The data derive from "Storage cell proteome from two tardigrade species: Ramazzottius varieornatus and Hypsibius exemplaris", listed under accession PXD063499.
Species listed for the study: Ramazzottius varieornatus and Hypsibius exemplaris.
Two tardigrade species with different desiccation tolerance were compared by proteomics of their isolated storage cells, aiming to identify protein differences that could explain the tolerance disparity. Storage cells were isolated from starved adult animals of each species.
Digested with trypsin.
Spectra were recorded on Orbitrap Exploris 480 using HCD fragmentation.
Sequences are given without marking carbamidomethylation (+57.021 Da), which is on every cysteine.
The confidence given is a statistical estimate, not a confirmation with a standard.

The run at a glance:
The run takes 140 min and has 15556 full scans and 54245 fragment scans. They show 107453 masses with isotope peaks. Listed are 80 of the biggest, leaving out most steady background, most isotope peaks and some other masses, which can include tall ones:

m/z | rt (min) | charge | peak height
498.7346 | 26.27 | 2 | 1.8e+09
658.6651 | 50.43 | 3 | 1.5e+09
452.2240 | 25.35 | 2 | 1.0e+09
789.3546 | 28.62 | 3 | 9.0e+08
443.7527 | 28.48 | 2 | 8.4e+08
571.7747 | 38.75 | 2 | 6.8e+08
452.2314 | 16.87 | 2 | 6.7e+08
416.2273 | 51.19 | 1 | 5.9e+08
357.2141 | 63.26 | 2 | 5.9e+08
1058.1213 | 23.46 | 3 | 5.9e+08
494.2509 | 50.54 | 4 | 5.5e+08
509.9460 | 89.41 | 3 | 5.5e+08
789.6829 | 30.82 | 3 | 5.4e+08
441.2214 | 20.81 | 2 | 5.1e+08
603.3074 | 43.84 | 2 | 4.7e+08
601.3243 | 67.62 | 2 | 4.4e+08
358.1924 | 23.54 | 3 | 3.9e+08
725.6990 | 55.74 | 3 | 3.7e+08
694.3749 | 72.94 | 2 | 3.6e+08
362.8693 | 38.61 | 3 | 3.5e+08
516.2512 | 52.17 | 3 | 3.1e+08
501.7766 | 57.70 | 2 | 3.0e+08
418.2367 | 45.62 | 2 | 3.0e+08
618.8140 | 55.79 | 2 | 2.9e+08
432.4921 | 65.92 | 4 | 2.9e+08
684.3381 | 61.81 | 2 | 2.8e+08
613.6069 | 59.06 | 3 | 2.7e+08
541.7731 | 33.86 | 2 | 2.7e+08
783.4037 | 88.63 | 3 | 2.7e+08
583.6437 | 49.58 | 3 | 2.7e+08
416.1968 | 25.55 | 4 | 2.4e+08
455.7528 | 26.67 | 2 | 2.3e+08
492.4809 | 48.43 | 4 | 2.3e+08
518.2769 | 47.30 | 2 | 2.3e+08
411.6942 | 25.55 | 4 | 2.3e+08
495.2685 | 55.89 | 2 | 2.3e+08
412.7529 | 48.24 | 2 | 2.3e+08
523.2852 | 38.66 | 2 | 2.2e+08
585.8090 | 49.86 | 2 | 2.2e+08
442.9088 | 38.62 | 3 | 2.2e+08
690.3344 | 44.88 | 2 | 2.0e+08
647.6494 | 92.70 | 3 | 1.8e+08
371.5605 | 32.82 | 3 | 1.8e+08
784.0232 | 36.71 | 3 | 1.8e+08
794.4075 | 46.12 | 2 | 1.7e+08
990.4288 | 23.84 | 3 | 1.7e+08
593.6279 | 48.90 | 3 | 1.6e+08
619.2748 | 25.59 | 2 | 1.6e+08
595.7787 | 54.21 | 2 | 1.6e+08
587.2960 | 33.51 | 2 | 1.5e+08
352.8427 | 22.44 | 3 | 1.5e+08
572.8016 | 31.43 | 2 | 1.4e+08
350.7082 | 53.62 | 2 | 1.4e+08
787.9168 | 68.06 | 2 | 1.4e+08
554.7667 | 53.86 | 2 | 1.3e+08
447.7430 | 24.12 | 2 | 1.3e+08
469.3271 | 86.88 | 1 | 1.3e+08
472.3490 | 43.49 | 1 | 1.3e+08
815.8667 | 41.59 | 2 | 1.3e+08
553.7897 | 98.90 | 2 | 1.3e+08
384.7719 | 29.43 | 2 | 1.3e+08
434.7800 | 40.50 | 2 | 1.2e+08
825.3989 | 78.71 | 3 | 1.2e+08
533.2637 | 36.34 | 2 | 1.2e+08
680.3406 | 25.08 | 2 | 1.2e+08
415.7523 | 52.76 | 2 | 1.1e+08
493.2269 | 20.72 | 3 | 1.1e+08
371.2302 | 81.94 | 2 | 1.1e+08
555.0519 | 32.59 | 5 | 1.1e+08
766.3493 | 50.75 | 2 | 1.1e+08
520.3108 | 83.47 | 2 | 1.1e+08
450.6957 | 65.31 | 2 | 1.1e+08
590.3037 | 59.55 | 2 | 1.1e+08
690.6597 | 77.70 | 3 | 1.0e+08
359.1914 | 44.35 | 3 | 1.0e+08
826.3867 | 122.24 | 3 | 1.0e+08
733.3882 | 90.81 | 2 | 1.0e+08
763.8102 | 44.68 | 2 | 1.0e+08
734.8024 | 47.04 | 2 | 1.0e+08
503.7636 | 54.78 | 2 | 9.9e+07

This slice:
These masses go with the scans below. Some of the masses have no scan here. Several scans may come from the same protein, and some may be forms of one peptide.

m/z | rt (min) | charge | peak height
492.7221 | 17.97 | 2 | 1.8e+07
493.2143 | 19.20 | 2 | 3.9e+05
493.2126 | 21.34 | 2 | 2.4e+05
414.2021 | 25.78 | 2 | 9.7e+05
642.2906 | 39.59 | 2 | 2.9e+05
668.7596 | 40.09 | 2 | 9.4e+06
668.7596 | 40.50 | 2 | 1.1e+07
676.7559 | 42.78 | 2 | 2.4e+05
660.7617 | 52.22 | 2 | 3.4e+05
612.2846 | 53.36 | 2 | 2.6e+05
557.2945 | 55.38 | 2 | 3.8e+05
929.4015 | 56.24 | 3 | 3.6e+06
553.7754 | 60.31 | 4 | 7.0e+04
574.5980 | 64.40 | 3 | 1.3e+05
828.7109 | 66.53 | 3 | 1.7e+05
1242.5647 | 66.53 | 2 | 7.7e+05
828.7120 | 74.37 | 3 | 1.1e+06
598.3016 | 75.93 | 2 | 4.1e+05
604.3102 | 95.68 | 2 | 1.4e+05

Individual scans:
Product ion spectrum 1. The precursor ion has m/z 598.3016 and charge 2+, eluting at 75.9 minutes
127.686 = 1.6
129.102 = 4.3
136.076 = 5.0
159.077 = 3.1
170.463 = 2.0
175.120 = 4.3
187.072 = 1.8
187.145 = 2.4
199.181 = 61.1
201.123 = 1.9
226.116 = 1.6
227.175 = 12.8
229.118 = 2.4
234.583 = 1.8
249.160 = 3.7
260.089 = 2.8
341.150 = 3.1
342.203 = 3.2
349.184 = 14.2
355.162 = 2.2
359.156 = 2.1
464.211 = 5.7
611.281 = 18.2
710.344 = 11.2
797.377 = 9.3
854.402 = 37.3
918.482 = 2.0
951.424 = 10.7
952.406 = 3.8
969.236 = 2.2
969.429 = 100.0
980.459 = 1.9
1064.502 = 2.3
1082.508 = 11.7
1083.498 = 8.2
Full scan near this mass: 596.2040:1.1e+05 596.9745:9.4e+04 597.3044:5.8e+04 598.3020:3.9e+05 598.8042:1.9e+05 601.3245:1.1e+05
Peaks accounted for: y1 175.120 | a2 199.181 | internal-LD-CO 201.123 | b2 227.175 | internal-LD 229.118 | internal-DGS 260.089 | b3 342.203 | y3 349.184 | internal-DGSV 359.156 | y4 464.211 | y5 611.281 | y6 710.344 | y7 797.377 | y8 854.402 | y9-H2O 951.424 | y9-NH3 952.406 | y9 969.429 | y10-H2O 1064.502 | y10 1082.508
ID: LLDGSVFDSSR (confidence 0.99)
Source protein: peptidylprolyl isomerase (RvY_08084-1, A0A1D1V4I8)

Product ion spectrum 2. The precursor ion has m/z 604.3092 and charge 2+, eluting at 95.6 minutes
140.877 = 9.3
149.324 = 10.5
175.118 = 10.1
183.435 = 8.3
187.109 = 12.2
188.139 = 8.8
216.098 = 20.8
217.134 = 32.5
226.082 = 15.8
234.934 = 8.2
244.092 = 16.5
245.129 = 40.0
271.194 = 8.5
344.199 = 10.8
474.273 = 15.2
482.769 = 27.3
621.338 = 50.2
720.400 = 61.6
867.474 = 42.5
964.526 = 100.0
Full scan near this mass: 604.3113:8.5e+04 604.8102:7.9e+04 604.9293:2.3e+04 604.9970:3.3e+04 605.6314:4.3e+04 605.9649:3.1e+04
Peaks accounted for: y1 175.118 | a2 216.098 | internal-PF-CO 217.134 | b2-H2O 226.082 | b2 244.092 | internal-PF 245.129 | internal-PFV 344.199 | y4 474.273 | y8++ 482.769 | y5 621.338 | y6 720.400 | y7 867.474 | y8 964.526
ID: NEPFVFELGR (confidence 0.99)
Source protein: peptidylprolyl isomerase (RvY_08084-1, A0A1D1V4I8)

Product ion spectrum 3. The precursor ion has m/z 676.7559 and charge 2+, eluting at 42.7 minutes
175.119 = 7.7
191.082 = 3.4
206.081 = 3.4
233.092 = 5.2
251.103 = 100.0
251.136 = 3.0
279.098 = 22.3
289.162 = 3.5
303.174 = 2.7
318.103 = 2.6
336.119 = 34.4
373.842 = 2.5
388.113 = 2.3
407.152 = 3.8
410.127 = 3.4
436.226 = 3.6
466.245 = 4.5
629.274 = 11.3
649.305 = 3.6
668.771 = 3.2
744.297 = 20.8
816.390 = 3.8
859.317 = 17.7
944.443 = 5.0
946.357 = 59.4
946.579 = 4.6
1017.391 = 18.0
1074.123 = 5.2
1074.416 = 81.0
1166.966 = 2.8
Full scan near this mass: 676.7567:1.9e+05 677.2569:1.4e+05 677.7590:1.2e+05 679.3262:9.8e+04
Peaks accounted for: y1 175.119 | a2 251.103 | b2 279.098 | y2 303.174 | b3-H2O 318.103 | b3 336.119 | b4 407.152 | y3 466.245 | y4 629.274 | y5 744.297 | y6 859.317 | y7 946.357 | y8 1017.391 | y9 1074.416
ID: DYGASDDM(+31.99)YQR (confidence 0.90)
Source protein: Uncharacterized protein (RvY_01315-1, A0A1D1UFW2)

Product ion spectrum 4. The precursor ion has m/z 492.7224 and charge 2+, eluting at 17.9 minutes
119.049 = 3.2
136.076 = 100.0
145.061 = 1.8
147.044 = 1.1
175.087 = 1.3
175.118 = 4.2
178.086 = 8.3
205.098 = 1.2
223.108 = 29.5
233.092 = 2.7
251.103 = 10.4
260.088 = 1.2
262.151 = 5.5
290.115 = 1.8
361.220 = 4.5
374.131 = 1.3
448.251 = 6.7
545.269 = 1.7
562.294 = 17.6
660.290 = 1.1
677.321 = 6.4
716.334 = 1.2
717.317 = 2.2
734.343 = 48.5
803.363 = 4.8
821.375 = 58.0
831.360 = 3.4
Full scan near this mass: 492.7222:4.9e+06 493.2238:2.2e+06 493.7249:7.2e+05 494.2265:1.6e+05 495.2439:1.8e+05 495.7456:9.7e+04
Peaks accounted for: immonium Y 136.076 | internal-SG 145.061 | y1 175.118 | a2 223.108 | b2-H2O 233.092 | b2 251.103 | internal-SGD 260.088 | y2 262.151 | b3-H2O 290.115 | y3 361.220 | internal-SGDN 374.131 | y4 448.251 | y5-NH3 545.269 | y5 562.294 | y6-NH3 660.290 | y6 677.321 | y7-H2O 716.334 | y7-NH3 717.317 | y7 734.343 | y8-H2O 803.363 | y8 821.375
ID: YSGDNSVSR (confidence 0.99)
Source protein: Uncharacterized protein (RvY_01315-1, A0A1D1UFW2)

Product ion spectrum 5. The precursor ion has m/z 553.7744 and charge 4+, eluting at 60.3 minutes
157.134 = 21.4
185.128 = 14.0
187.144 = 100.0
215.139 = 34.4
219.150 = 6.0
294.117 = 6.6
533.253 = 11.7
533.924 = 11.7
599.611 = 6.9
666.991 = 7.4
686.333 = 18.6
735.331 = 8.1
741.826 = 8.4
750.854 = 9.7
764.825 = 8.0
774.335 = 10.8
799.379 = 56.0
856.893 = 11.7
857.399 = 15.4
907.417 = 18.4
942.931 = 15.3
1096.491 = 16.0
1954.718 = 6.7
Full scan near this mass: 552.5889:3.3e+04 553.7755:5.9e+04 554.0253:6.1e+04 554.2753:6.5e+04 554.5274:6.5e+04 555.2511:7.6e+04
Peaks accounted for: internal-LA-CO 157.134 | internal-LA 185.128 | a2 187.144 | b2 215.139 | y12+++ 533.253 | y10++ 686.333 | y11++ 750.854 | y12++ 799.379 | y13++ 856.893 | y13++ 13C 857.399 | y14++ 907.417 | y15++ 942.931 | y8 1096.491
ID: TLLATDPEFKDEYEEQRK (confidence 0.90)
Source protein: peptidylprolyl isomerase (RvY_08084-1, A0A1D1V4I8)

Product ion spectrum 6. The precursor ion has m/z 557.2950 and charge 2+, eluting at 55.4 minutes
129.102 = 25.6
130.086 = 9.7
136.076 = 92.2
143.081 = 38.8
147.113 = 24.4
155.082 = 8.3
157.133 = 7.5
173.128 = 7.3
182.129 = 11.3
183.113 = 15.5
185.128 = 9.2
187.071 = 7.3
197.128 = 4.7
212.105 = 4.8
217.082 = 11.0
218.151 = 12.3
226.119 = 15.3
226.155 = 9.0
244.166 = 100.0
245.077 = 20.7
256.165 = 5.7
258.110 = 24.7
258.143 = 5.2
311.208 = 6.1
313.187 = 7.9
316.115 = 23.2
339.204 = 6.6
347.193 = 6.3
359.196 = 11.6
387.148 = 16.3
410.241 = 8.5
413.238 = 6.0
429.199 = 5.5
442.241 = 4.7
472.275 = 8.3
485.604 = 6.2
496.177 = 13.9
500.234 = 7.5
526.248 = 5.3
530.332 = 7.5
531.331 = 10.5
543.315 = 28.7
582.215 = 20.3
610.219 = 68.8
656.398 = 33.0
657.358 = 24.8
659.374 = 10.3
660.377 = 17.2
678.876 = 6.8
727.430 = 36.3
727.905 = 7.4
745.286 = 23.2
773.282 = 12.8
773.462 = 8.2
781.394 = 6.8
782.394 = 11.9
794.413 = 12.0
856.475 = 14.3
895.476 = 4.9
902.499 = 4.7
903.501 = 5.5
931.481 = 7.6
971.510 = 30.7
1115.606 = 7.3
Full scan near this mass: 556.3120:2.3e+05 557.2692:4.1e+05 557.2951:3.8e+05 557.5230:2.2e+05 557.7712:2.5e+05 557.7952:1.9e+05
Peaks accounted for: y1-H2O 129.102 | y1-NH3 130.086 | b2 143.081 | y1 147.113 | y2-H2O 226.155 | y2 244.166 | internal-ALA 256.165 | b3 258.110 | internal-ADE 316.115 | y3 359.196 | b4 387.148 | internal-LALD 413.238 | internal-DEAL 429.199 | y4 472.275 | y5 543.315 | y6 656.398 | y7 727.430 | y8 856.475 | y9 971.510
ID: AADEALALDPK (confidence 0.99)
Source protein: peptidylprolyl isomerase (RvY_08084-1, A0A1D1V4I8)

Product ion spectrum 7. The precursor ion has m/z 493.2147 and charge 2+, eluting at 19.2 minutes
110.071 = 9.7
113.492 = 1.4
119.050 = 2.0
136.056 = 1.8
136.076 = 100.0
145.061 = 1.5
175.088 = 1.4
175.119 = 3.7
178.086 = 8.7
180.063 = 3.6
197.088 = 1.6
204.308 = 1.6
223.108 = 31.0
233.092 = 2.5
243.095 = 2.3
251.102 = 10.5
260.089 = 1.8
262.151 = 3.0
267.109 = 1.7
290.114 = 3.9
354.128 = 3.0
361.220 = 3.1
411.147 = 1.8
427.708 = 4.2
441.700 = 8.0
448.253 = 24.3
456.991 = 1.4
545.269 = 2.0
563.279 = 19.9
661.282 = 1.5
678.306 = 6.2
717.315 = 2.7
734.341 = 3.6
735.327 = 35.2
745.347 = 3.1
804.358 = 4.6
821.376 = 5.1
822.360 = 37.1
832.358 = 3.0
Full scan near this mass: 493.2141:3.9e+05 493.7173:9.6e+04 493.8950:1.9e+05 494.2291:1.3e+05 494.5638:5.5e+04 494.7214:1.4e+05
Compared with scan 4, this peptide measures about 0.98 Da heavier. Recurring here: scan 4's b2, y1, y2, y3 and y4. Moved by the same mass: scan 4's y5 to 563.279, y6 to 678.306, y7 to 735.327, y8 to 822.360.
Peaks accounted for: immonium Y 136.076 | internal-SG 145.061 | y1 175.119 | a2 223.108 | b2-H2O 233.092 | b2 251.102 | internal-SGD 260.089 | y2 262.151 | b3-H2O 290.114 | y3 361.220 | y4 448.253 | y5-H2O 545.269 | y5 563.279 | y6-NH3 661.282 | y6 678.306 | y7-H2O 717.315 | y7 735.327 | y8 822.360
ID: YSGDN(+0.98)SVSR (confidence 0.99)
Source protein: Uncharacterized protein (RvY_01315-1, A0A1D1UFW2)

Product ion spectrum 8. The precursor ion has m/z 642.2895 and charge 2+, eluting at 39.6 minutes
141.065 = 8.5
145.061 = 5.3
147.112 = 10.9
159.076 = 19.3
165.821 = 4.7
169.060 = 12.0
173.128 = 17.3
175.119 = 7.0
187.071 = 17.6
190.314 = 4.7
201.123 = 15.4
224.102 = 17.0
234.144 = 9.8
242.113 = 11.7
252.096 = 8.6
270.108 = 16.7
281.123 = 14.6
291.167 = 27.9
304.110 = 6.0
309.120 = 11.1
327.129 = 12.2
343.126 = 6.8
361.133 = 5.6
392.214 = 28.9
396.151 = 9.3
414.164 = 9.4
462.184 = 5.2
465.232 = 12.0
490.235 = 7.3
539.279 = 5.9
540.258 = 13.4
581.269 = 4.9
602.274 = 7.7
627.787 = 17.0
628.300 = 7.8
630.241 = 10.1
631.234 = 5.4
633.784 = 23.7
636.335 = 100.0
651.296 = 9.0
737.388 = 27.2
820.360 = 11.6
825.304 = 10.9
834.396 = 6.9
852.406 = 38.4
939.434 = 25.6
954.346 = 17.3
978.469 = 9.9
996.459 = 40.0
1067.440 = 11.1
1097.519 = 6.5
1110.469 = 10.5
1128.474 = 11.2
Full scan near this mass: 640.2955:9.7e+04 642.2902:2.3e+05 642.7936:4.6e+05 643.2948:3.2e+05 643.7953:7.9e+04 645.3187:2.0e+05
Peaks accounted for: internal-GS 145.061 | y1 147.112 | a2 159.076 | b2-H2O 169.060 | b2 187.071 | y2 234.144 | b3-H2O 270.108 | y3 291.167 | b4-H2O 327.129 | internal-TGSD 361.133 | y4 392.214 | b5-H2O 414.164 | y5 539.279 | y11-H2O++ 540.258 | b7-H2O 630.241 | precursor-NH3++ 633.784 | y6 636.335 | y7 737.388 | y8-H2O 834.396 | y8 852.406 | y9 939.434 | y10 996.459 | y11 1097.519
ID: EGTGSDTPFTGSK (confidence 0.99)
Source protein: peptidylprolyl isomerase (RvY_08084-1, A0A1D1V4I8)

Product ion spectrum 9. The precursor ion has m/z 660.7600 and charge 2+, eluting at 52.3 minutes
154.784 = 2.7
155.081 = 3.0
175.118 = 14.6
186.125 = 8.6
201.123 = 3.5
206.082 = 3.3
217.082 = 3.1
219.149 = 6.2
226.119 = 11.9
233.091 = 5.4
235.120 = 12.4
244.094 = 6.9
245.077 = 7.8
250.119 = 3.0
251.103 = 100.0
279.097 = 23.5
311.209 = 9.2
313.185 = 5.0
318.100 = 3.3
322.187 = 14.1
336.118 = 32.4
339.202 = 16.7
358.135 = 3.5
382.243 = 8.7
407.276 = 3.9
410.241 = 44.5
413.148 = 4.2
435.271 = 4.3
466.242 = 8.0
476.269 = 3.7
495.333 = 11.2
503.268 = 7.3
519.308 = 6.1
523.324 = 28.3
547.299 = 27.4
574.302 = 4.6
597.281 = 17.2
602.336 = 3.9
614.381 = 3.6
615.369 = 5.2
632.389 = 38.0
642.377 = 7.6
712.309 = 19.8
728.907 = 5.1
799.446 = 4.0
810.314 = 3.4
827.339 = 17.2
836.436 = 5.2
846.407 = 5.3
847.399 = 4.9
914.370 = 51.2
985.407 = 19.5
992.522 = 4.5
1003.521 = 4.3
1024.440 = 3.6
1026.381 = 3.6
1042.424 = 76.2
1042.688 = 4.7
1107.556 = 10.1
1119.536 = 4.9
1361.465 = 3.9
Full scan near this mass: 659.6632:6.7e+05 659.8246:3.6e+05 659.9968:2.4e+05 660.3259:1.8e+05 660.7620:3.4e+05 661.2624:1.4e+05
Against scan 3, the neutral mass is about 31.99 Da lighter. Shared peaks include that scan's b2, b3, y1 and y3. Shifted by that mass: scan 3's y4 to 597.281, y5 to 712.309, y6 to 827.339, y7 to 914.370, y8 to 985.407.
Peaks accounted for: y1 175.118 | a2 251.103 | b2 279.097 | b3 336.118 | y3 466.242 | y4 597.281 | y5 712.309 | y6-NH3 810.314 | y6 827.339 | y7 914.370 | y8 985.407 | y9 1042.424
ID: DYGASDDMYQR (confidence 0.99)
Source protein: Uncharacterized protein (RvY_01315-1, A0A1D1UFW2)

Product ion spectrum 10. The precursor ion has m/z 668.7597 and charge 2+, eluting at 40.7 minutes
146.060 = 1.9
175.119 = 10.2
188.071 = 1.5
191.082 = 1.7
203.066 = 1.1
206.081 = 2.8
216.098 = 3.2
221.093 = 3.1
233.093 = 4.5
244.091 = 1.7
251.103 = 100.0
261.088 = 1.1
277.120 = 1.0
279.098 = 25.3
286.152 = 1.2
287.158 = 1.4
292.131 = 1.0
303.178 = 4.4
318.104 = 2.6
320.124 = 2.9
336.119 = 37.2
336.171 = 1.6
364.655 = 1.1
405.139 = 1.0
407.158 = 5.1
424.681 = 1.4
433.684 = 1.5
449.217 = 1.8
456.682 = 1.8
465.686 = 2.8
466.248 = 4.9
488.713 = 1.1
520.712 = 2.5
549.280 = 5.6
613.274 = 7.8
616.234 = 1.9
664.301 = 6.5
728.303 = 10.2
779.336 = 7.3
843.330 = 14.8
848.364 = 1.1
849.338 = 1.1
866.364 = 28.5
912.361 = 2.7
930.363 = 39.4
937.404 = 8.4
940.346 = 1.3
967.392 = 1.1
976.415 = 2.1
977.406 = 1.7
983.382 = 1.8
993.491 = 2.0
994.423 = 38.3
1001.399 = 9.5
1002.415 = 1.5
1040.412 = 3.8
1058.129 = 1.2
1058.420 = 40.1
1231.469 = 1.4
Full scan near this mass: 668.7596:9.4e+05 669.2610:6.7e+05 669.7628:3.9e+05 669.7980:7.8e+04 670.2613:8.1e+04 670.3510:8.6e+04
Against scan 9, this peptide measures about 16.00 Da heavier. The peaks in common include scan 9's b2, b3 and y1. Shifted by that mass: that scan's y4 to 613.274, y5 to 728.303, y6 to 843.330, y7 to 930.363, y8 to 1001.399.
Peaks accounted for: y1 175.119 | internal-SD 203.066 | internal-GAS 216.098 | internal-YG 221.093 | a2 251.103 | b2-H2O 261.088 | b2 279.098 | y2-NH3 286.152 | internal-YQ 292.131 | y2 303.178 | b3 336.119 | y5++ 364.655 | b4 407.158 | y7-CH4SO++ 433.684 | y3-NH3 449.217 | y7-H2O++ 456.682 | y7++ 465.686 | y9-H2O++ 520.712 | y4-CH4SO 549.280 | y4 613.274 | y5-CH4SO 664.301 | y5 728.303 | y6-CH4SO 779.336 | y6 843.330 | y7-CH4SO 866.364 | y7 930.363 | y8-CH4SO 937.404 | y8-H2O 983.382 | y9-CH4SO 994.423 | y8 1001.399 | y9-H2O 1040.412 | y9 1058.420
ID: DYGASDDM(+15.99)YQR (confidence 0.99)
Source protein: Uncharacterized protein (RvY_01315-1, A0A1D1UFW2)

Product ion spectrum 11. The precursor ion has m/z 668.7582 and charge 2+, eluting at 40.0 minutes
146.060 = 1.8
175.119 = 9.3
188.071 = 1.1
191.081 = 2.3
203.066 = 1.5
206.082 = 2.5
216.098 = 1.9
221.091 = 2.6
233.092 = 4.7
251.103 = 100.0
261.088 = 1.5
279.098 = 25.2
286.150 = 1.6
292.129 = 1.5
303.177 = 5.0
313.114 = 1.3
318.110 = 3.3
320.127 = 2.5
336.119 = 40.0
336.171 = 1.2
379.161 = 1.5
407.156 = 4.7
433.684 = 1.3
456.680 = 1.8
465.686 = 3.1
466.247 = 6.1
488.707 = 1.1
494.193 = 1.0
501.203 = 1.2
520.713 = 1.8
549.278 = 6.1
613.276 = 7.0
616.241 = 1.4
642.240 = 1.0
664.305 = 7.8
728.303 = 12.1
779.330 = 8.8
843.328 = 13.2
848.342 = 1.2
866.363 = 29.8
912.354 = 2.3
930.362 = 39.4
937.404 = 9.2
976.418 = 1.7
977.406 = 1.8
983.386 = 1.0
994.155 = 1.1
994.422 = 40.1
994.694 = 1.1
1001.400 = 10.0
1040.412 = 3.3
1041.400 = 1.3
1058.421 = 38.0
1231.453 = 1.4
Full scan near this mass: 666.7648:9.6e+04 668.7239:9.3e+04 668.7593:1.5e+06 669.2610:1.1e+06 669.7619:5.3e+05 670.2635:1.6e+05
Same precursor as scan 10. Recurring here: scan 10's y2, y4, y5, y6, y7, y7++, y8 and y9.
Peaks accounted for: y1 175.119 | internal-SD 203.066 | internal-GAS 216.098 | internal-YG 221.091 | a2 251.103 | b2-H2O 261.088 | b2 279.098 | y2-NH3 286.150 | internal-YQ 292.129 | y2 303.177 | b3-H2O 318.110 | b3 336.119 | a4 379.161 | b4 407.156 | y7-CH4SO++ 433.684 | y7-H2O++ 456.680 | y7++ 465.686 | b5 494.193 | y8++ 501.203 | y9-H2O++ 520.713 | y4-CH4SO 549.278 | y4 613.276 | y5-CH4SO 664.305 | y5 728.303 | y6-CH4SO 779.330 | y6 843.328 | y7-CH4SO 866.363 | y7-H2O 912.354 | y7 930.362 | y8-CH4SO 937.404 | y8-H2O 983.386 | y9-CH4SO 994.422 | y8 1001.400 | y9-H2O 1040.412 | y9-NH3 1041.400 | y9 1058.421
ID: DYGASDDM(+15.99)YQR (confidence 0.99)
Source protein: Uncharacterized protein (RvY_01315-1, A0A1D1UFW2)

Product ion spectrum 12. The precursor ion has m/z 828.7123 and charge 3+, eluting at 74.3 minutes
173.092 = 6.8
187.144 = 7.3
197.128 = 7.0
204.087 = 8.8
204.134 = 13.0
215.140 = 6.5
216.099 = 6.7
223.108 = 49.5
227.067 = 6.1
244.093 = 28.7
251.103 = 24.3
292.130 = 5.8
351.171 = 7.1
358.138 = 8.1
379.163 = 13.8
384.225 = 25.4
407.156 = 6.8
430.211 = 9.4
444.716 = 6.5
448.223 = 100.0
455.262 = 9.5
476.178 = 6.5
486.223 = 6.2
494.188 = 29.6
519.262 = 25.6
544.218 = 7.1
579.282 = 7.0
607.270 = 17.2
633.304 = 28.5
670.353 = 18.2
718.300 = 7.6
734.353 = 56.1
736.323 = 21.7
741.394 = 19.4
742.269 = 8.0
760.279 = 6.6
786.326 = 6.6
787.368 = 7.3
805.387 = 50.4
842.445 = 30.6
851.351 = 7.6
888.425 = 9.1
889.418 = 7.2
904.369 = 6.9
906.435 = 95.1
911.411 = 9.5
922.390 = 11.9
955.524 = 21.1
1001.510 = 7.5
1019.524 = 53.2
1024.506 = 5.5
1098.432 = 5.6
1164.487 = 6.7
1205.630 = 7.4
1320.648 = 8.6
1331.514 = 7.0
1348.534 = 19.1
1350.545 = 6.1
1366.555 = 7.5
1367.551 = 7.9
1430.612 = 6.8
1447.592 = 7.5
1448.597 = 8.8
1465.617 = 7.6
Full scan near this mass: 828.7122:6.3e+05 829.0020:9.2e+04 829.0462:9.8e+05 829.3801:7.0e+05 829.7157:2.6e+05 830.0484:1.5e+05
Peaks accounted for: internal-TA 173.092 | internal-IT-CO 187.144 | internal-IT-H2O 197.128 | y2 204.134 | internal-IT 215.140 | y4-NH3++ 216.099 | a2 223.108 | internal-QD 244.093 | b2 251.103 | internal-YQ 292.130 | y3 351.171 | internal-NQD 358.138 | b3 379.163 | y4-CH4SO 384.225 | internal-YQD 407.156 | y4-H2O 430.211 | y9-H2O++ 444.716 | y4 448.223 | y5-CH4SO 455.262 | b4-H2O 476.178 | internal-QDLE 486.223 | b4 494.188 | y5 519.262 | a5 579.282 | b5 607.270 | y6 633.304 | y7-CH4SO 670.353 | b6-H2O 718.300 | y7 734.353 | b6 736.323 | y8-CH4SO 741.394 | y8-H2O 787.368 | y8 805.387 | y9-CH4SO 842.445 | b7 851.351 | y9-H2O 888.425 | y9-NH3 889.418 | b8-H2O 904.369 | y9 906.435 | b8 922.390 | y10-CH4SO 955.524 | y10-H2O 1001.510 | y10 1019.524 | b10 1164.487 | y12 1205.630 | y13 1320.648 | b12-H2O 1348.534 | b12 1366.555 | b12 13C 1367.551 | b13-H2O 1447.592 | b13-NH3 1448.597 | b13 1465.617
ID: SYQDLEDANQDSVITATNAPM(+15.99)GK (confidence 0.99)
Source protein: Uncharacterized protein (RvY_01315-1, A0A1D1UFW2)

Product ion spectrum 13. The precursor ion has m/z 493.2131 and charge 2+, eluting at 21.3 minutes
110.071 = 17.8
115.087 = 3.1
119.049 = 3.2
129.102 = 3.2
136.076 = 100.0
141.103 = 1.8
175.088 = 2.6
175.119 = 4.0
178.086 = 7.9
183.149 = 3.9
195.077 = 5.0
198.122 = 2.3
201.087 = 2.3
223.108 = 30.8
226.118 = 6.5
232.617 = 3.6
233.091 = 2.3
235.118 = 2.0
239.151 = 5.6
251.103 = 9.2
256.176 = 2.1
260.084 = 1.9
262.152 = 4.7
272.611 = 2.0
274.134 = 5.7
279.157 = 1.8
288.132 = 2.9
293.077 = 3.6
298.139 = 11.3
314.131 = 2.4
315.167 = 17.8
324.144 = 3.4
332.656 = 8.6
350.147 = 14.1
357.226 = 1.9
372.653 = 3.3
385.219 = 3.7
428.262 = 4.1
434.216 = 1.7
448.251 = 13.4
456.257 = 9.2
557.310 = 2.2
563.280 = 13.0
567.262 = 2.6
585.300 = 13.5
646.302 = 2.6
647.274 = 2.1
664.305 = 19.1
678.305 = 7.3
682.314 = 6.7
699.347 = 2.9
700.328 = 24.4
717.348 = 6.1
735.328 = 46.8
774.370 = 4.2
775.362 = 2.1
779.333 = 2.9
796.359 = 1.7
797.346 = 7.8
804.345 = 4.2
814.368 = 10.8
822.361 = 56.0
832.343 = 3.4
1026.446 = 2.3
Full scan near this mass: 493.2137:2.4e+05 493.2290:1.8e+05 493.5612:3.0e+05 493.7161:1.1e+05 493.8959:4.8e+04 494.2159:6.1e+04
Same precursor as scan 7, but 2 min later. Recurring here: scan 7's b2, y1, y2, y4, y5, y6, y7 and y8.
Peaks accounted for: immonium Y 136.076 | y1 175.119 | a2 223.108 | b2-H2O 233.091 | b2 251.103 | y2 262.152 | y4 448.251 | y5 563.280 | y6 678.305 | y7 735.328 | y8-H2O 804.345 | y8 822.361
ID: YSGDN(+0.98)SVSR (confidence 0.99)
Source protein: Uncharacterized protein (RvY_01315-1, A0A1D1UFW2)

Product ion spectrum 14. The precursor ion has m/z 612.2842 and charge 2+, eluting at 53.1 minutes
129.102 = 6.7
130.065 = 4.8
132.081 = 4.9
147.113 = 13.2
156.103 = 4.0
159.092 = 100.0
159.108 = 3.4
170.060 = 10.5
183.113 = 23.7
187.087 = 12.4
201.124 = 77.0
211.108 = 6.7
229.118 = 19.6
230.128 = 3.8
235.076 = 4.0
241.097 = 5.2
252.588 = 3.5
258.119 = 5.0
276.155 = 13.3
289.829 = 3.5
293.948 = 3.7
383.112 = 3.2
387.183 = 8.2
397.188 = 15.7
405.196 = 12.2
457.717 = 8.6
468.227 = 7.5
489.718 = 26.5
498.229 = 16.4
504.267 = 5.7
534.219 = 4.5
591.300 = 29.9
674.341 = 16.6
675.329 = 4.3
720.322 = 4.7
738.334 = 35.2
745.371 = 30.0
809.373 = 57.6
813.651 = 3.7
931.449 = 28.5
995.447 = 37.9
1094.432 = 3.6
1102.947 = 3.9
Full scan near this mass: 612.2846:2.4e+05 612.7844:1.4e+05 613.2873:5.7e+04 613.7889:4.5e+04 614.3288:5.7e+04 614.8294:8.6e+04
Peaks accounted for: y1-H2O 129.102 | y1 147.113 | immonium W 159.092 | a2 201.124 | b2-H2O 211.108 | b2 229.118 | internal-M(+15.99)S 235.076 | y2 276.155 | b3-H2O 397.188 | y3 405.196 | b4-H2O 468.227 | y8-NH3++ 489.718 | y8++ 498.229 | y4 504.267 | y5 591.300 | y6-H2O 720.322 | y6 738.334 | y7-CH4SO 745.371 | y7 809.373 | y8-CH4SO 931.449 | y8 995.447
ID: EVWAM(+15.99)SVEEK (confidence 0.99)
Source protein: peptidylprolyl isomerase (RvY_08084-1, A0A1D1V4I8)

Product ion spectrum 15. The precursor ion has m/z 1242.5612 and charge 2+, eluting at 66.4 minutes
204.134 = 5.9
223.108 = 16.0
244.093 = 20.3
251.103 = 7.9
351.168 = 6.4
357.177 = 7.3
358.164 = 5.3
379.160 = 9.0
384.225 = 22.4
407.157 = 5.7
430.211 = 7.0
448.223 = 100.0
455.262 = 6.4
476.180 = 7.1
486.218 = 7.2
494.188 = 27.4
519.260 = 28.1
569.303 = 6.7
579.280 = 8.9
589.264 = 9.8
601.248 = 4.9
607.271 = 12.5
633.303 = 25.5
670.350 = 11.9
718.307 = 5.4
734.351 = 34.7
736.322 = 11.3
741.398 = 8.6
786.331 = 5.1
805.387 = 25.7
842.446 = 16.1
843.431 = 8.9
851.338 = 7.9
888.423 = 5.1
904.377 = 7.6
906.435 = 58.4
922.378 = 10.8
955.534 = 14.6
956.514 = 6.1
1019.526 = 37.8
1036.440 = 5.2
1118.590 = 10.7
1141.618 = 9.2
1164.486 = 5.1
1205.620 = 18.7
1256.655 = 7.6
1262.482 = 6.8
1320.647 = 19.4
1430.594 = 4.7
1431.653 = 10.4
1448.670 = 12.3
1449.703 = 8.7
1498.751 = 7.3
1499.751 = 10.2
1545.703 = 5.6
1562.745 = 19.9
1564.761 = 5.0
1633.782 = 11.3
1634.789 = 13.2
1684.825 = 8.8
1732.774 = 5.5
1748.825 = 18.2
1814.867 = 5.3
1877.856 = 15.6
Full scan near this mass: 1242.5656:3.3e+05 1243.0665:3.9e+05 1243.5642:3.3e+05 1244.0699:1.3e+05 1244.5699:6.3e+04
Same neutral mass as scan 12, at another charge, but 8 min earlier. Recurring here: scan 12's y5, y6, y7, y8, y9, y10, y12 and y13.
Peaks accounted for: y2 204.134 | a2 223.108 | internal-QD 244.093 | b2 251.103 | y3 351.168 | internal-QDL 357.177 | internal-DLE 358.164 | b3 379.160 | y4-CH4SO 384.225 | internal-YQD 407.157 | y4-H2O 430.211 | y4 448.223 | y5-CH4SO 455.262 | b4-H2O 476.180 | internal-QDLE 486.218 | b4 494.188 | y5 519.260 | y6-CH4SO 569.303 | a5 579.280 | b5-H2O 589.264 | b5 607.271 | y6 633.303 | y7-CH4SO 670.350 | b6-H2O 718.307 | y7 734.351 | b6 736.322 | y8 805.387 | b7 851.338 | y9-H2O 888.423 | b8-H2O 904.377 | y9 906.435 | b8 922.378 | y10 1019.526 | y11 1118.590 | y12-CH4SO 1141.618 | b10 1164.486 | y12 1205.620 | y13-CH4SO 1256.655 | b11-NH3 1262.482 | y13 1320.647 | y15-CH4SO 1498.751 | y15-CH4SO 13C 1499.751 | y15 1562.745 | y16 1633.782 | y16 13C 1634.789 | y17-CH4SO 1684.825 | b16-H2O 1732.774 | y17 1748.825 | y18 1877.856
ID: SYQDLEDANQDSVITATNAPM(+15.99)GK (confidence 0.99)
Source protein: Uncharacterized protein (RvY_01315-1, A0A1D1UFW2)

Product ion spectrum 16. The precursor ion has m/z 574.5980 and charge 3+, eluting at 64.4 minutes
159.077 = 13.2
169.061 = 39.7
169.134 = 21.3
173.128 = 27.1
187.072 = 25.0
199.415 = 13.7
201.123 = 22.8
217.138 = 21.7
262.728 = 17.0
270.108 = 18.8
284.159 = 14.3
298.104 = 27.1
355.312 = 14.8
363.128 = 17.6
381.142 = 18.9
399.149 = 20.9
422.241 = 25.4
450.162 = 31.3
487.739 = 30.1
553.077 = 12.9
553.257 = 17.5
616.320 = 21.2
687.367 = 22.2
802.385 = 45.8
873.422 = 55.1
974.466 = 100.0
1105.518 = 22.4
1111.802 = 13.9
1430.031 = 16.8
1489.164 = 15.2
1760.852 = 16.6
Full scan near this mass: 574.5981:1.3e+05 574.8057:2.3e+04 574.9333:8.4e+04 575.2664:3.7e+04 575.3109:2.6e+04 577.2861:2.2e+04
Peaks accounted for: a2 159.077 | b2-H2O 169.061 | internal-SL-CO 173.128 | b2 187.072 | internal-SL 201.123 | b3-H2O 298.104 | b4-H2O 399.149 | y4 422.241 | y10++ 487.739 | y11++ 553.257 | y6 616.320 | y7 687.367 | y8 802.385 | y9 873.422 | y10 974.466 | y11 1105.518
ID: EGETSLMTADAGHAFGK (confidence 0.99)
Source protein: peptidylprolyl isomerase (RvY_08084-1, A0A1D1V4I8)

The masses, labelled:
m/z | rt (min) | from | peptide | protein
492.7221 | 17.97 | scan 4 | YSGDNSVSR | Uncharacterized protein (A0A1D1UFW2)
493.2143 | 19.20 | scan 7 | YSGDN(+0.98)SVSR | Uncharacterized protein (A0A1D1UFW2)
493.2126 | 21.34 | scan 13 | YSGDN(+0.98)SVSR | Uncharacterized protein (A0A1D1UFW2)
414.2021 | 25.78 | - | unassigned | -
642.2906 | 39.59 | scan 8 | EGTGSDTPFTGSK | peptidylprolyl isomerase (A0A1D1V4I8)
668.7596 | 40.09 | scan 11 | DYGASDDM(+15.99)YQR | Uncharacterized protein (A0A1D1UFW2)
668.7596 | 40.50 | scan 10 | DYGASDDM(+15.99)YQR | Uncharacterized protein (A0A1D1UFW2)
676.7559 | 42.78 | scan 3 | DYGASDDM(+31.99)YQR | Uncharacterized protein (A0A1D1UFW2)
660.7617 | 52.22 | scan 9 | DYGASDDMYQR | Uncharacterized protein (A0A1D1UFW2)
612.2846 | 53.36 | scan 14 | EVWAM(+15.99)SVEEK | peptidylprolyl isomerase (A0A1D1V4I8)
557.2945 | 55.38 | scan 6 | AADEALALDPK | peptidylprolyl isomerase (A0A1D1V4I8)
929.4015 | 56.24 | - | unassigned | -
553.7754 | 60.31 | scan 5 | TLLATDPEFKDEYEEQRK | peptidylprolyl isomerase (A0A1D1V4I8)
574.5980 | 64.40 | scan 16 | EGETSLMTADAGHAFGK | peptidylprolyl isomerase (A0A1D1V4I8)
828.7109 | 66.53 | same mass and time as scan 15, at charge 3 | SYQDLEDANQDSVITATNAPM(+15.99)GK | Uncharacterized protein (A0A1D1UFW2)
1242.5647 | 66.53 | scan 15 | SYQDLEDANQDSVITATNAPM(+15.99)GK | Uncharacterized protein (A0A1D1UFW2)
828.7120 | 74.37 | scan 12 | SYQDLEDANQDSVITATNAPM(+15.99)GK | Uncharacterized protein (A0A1D1UFW2)
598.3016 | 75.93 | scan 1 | LLDGSVFDSSR | peptidylprolyl isomerase (A0A1D1V4I8)
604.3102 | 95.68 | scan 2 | NEPFVFELGR | peptidylprolyl isomerase (A0A1D1V4I8)

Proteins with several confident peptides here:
- Scans 1, 2, 5, 6, 8, 14 and 16: 7 peptides of peptidylprolyl isomerase (RvY_08084-1, A0A1D1V4I8). These scans cover residues 48-60, 69-79, 82-91, 223-239, 267-276, 308-325 and 351-361 of its 457 residues.
- Scans 3, 4, 7, 9, 10, 11, 12, 13 and 15: 3 peptides of Uncharacterized protein (RvY_01315-1, A0A1D1UFW2). These scans cover residues 38-48 and 54-85 of its 126 residues.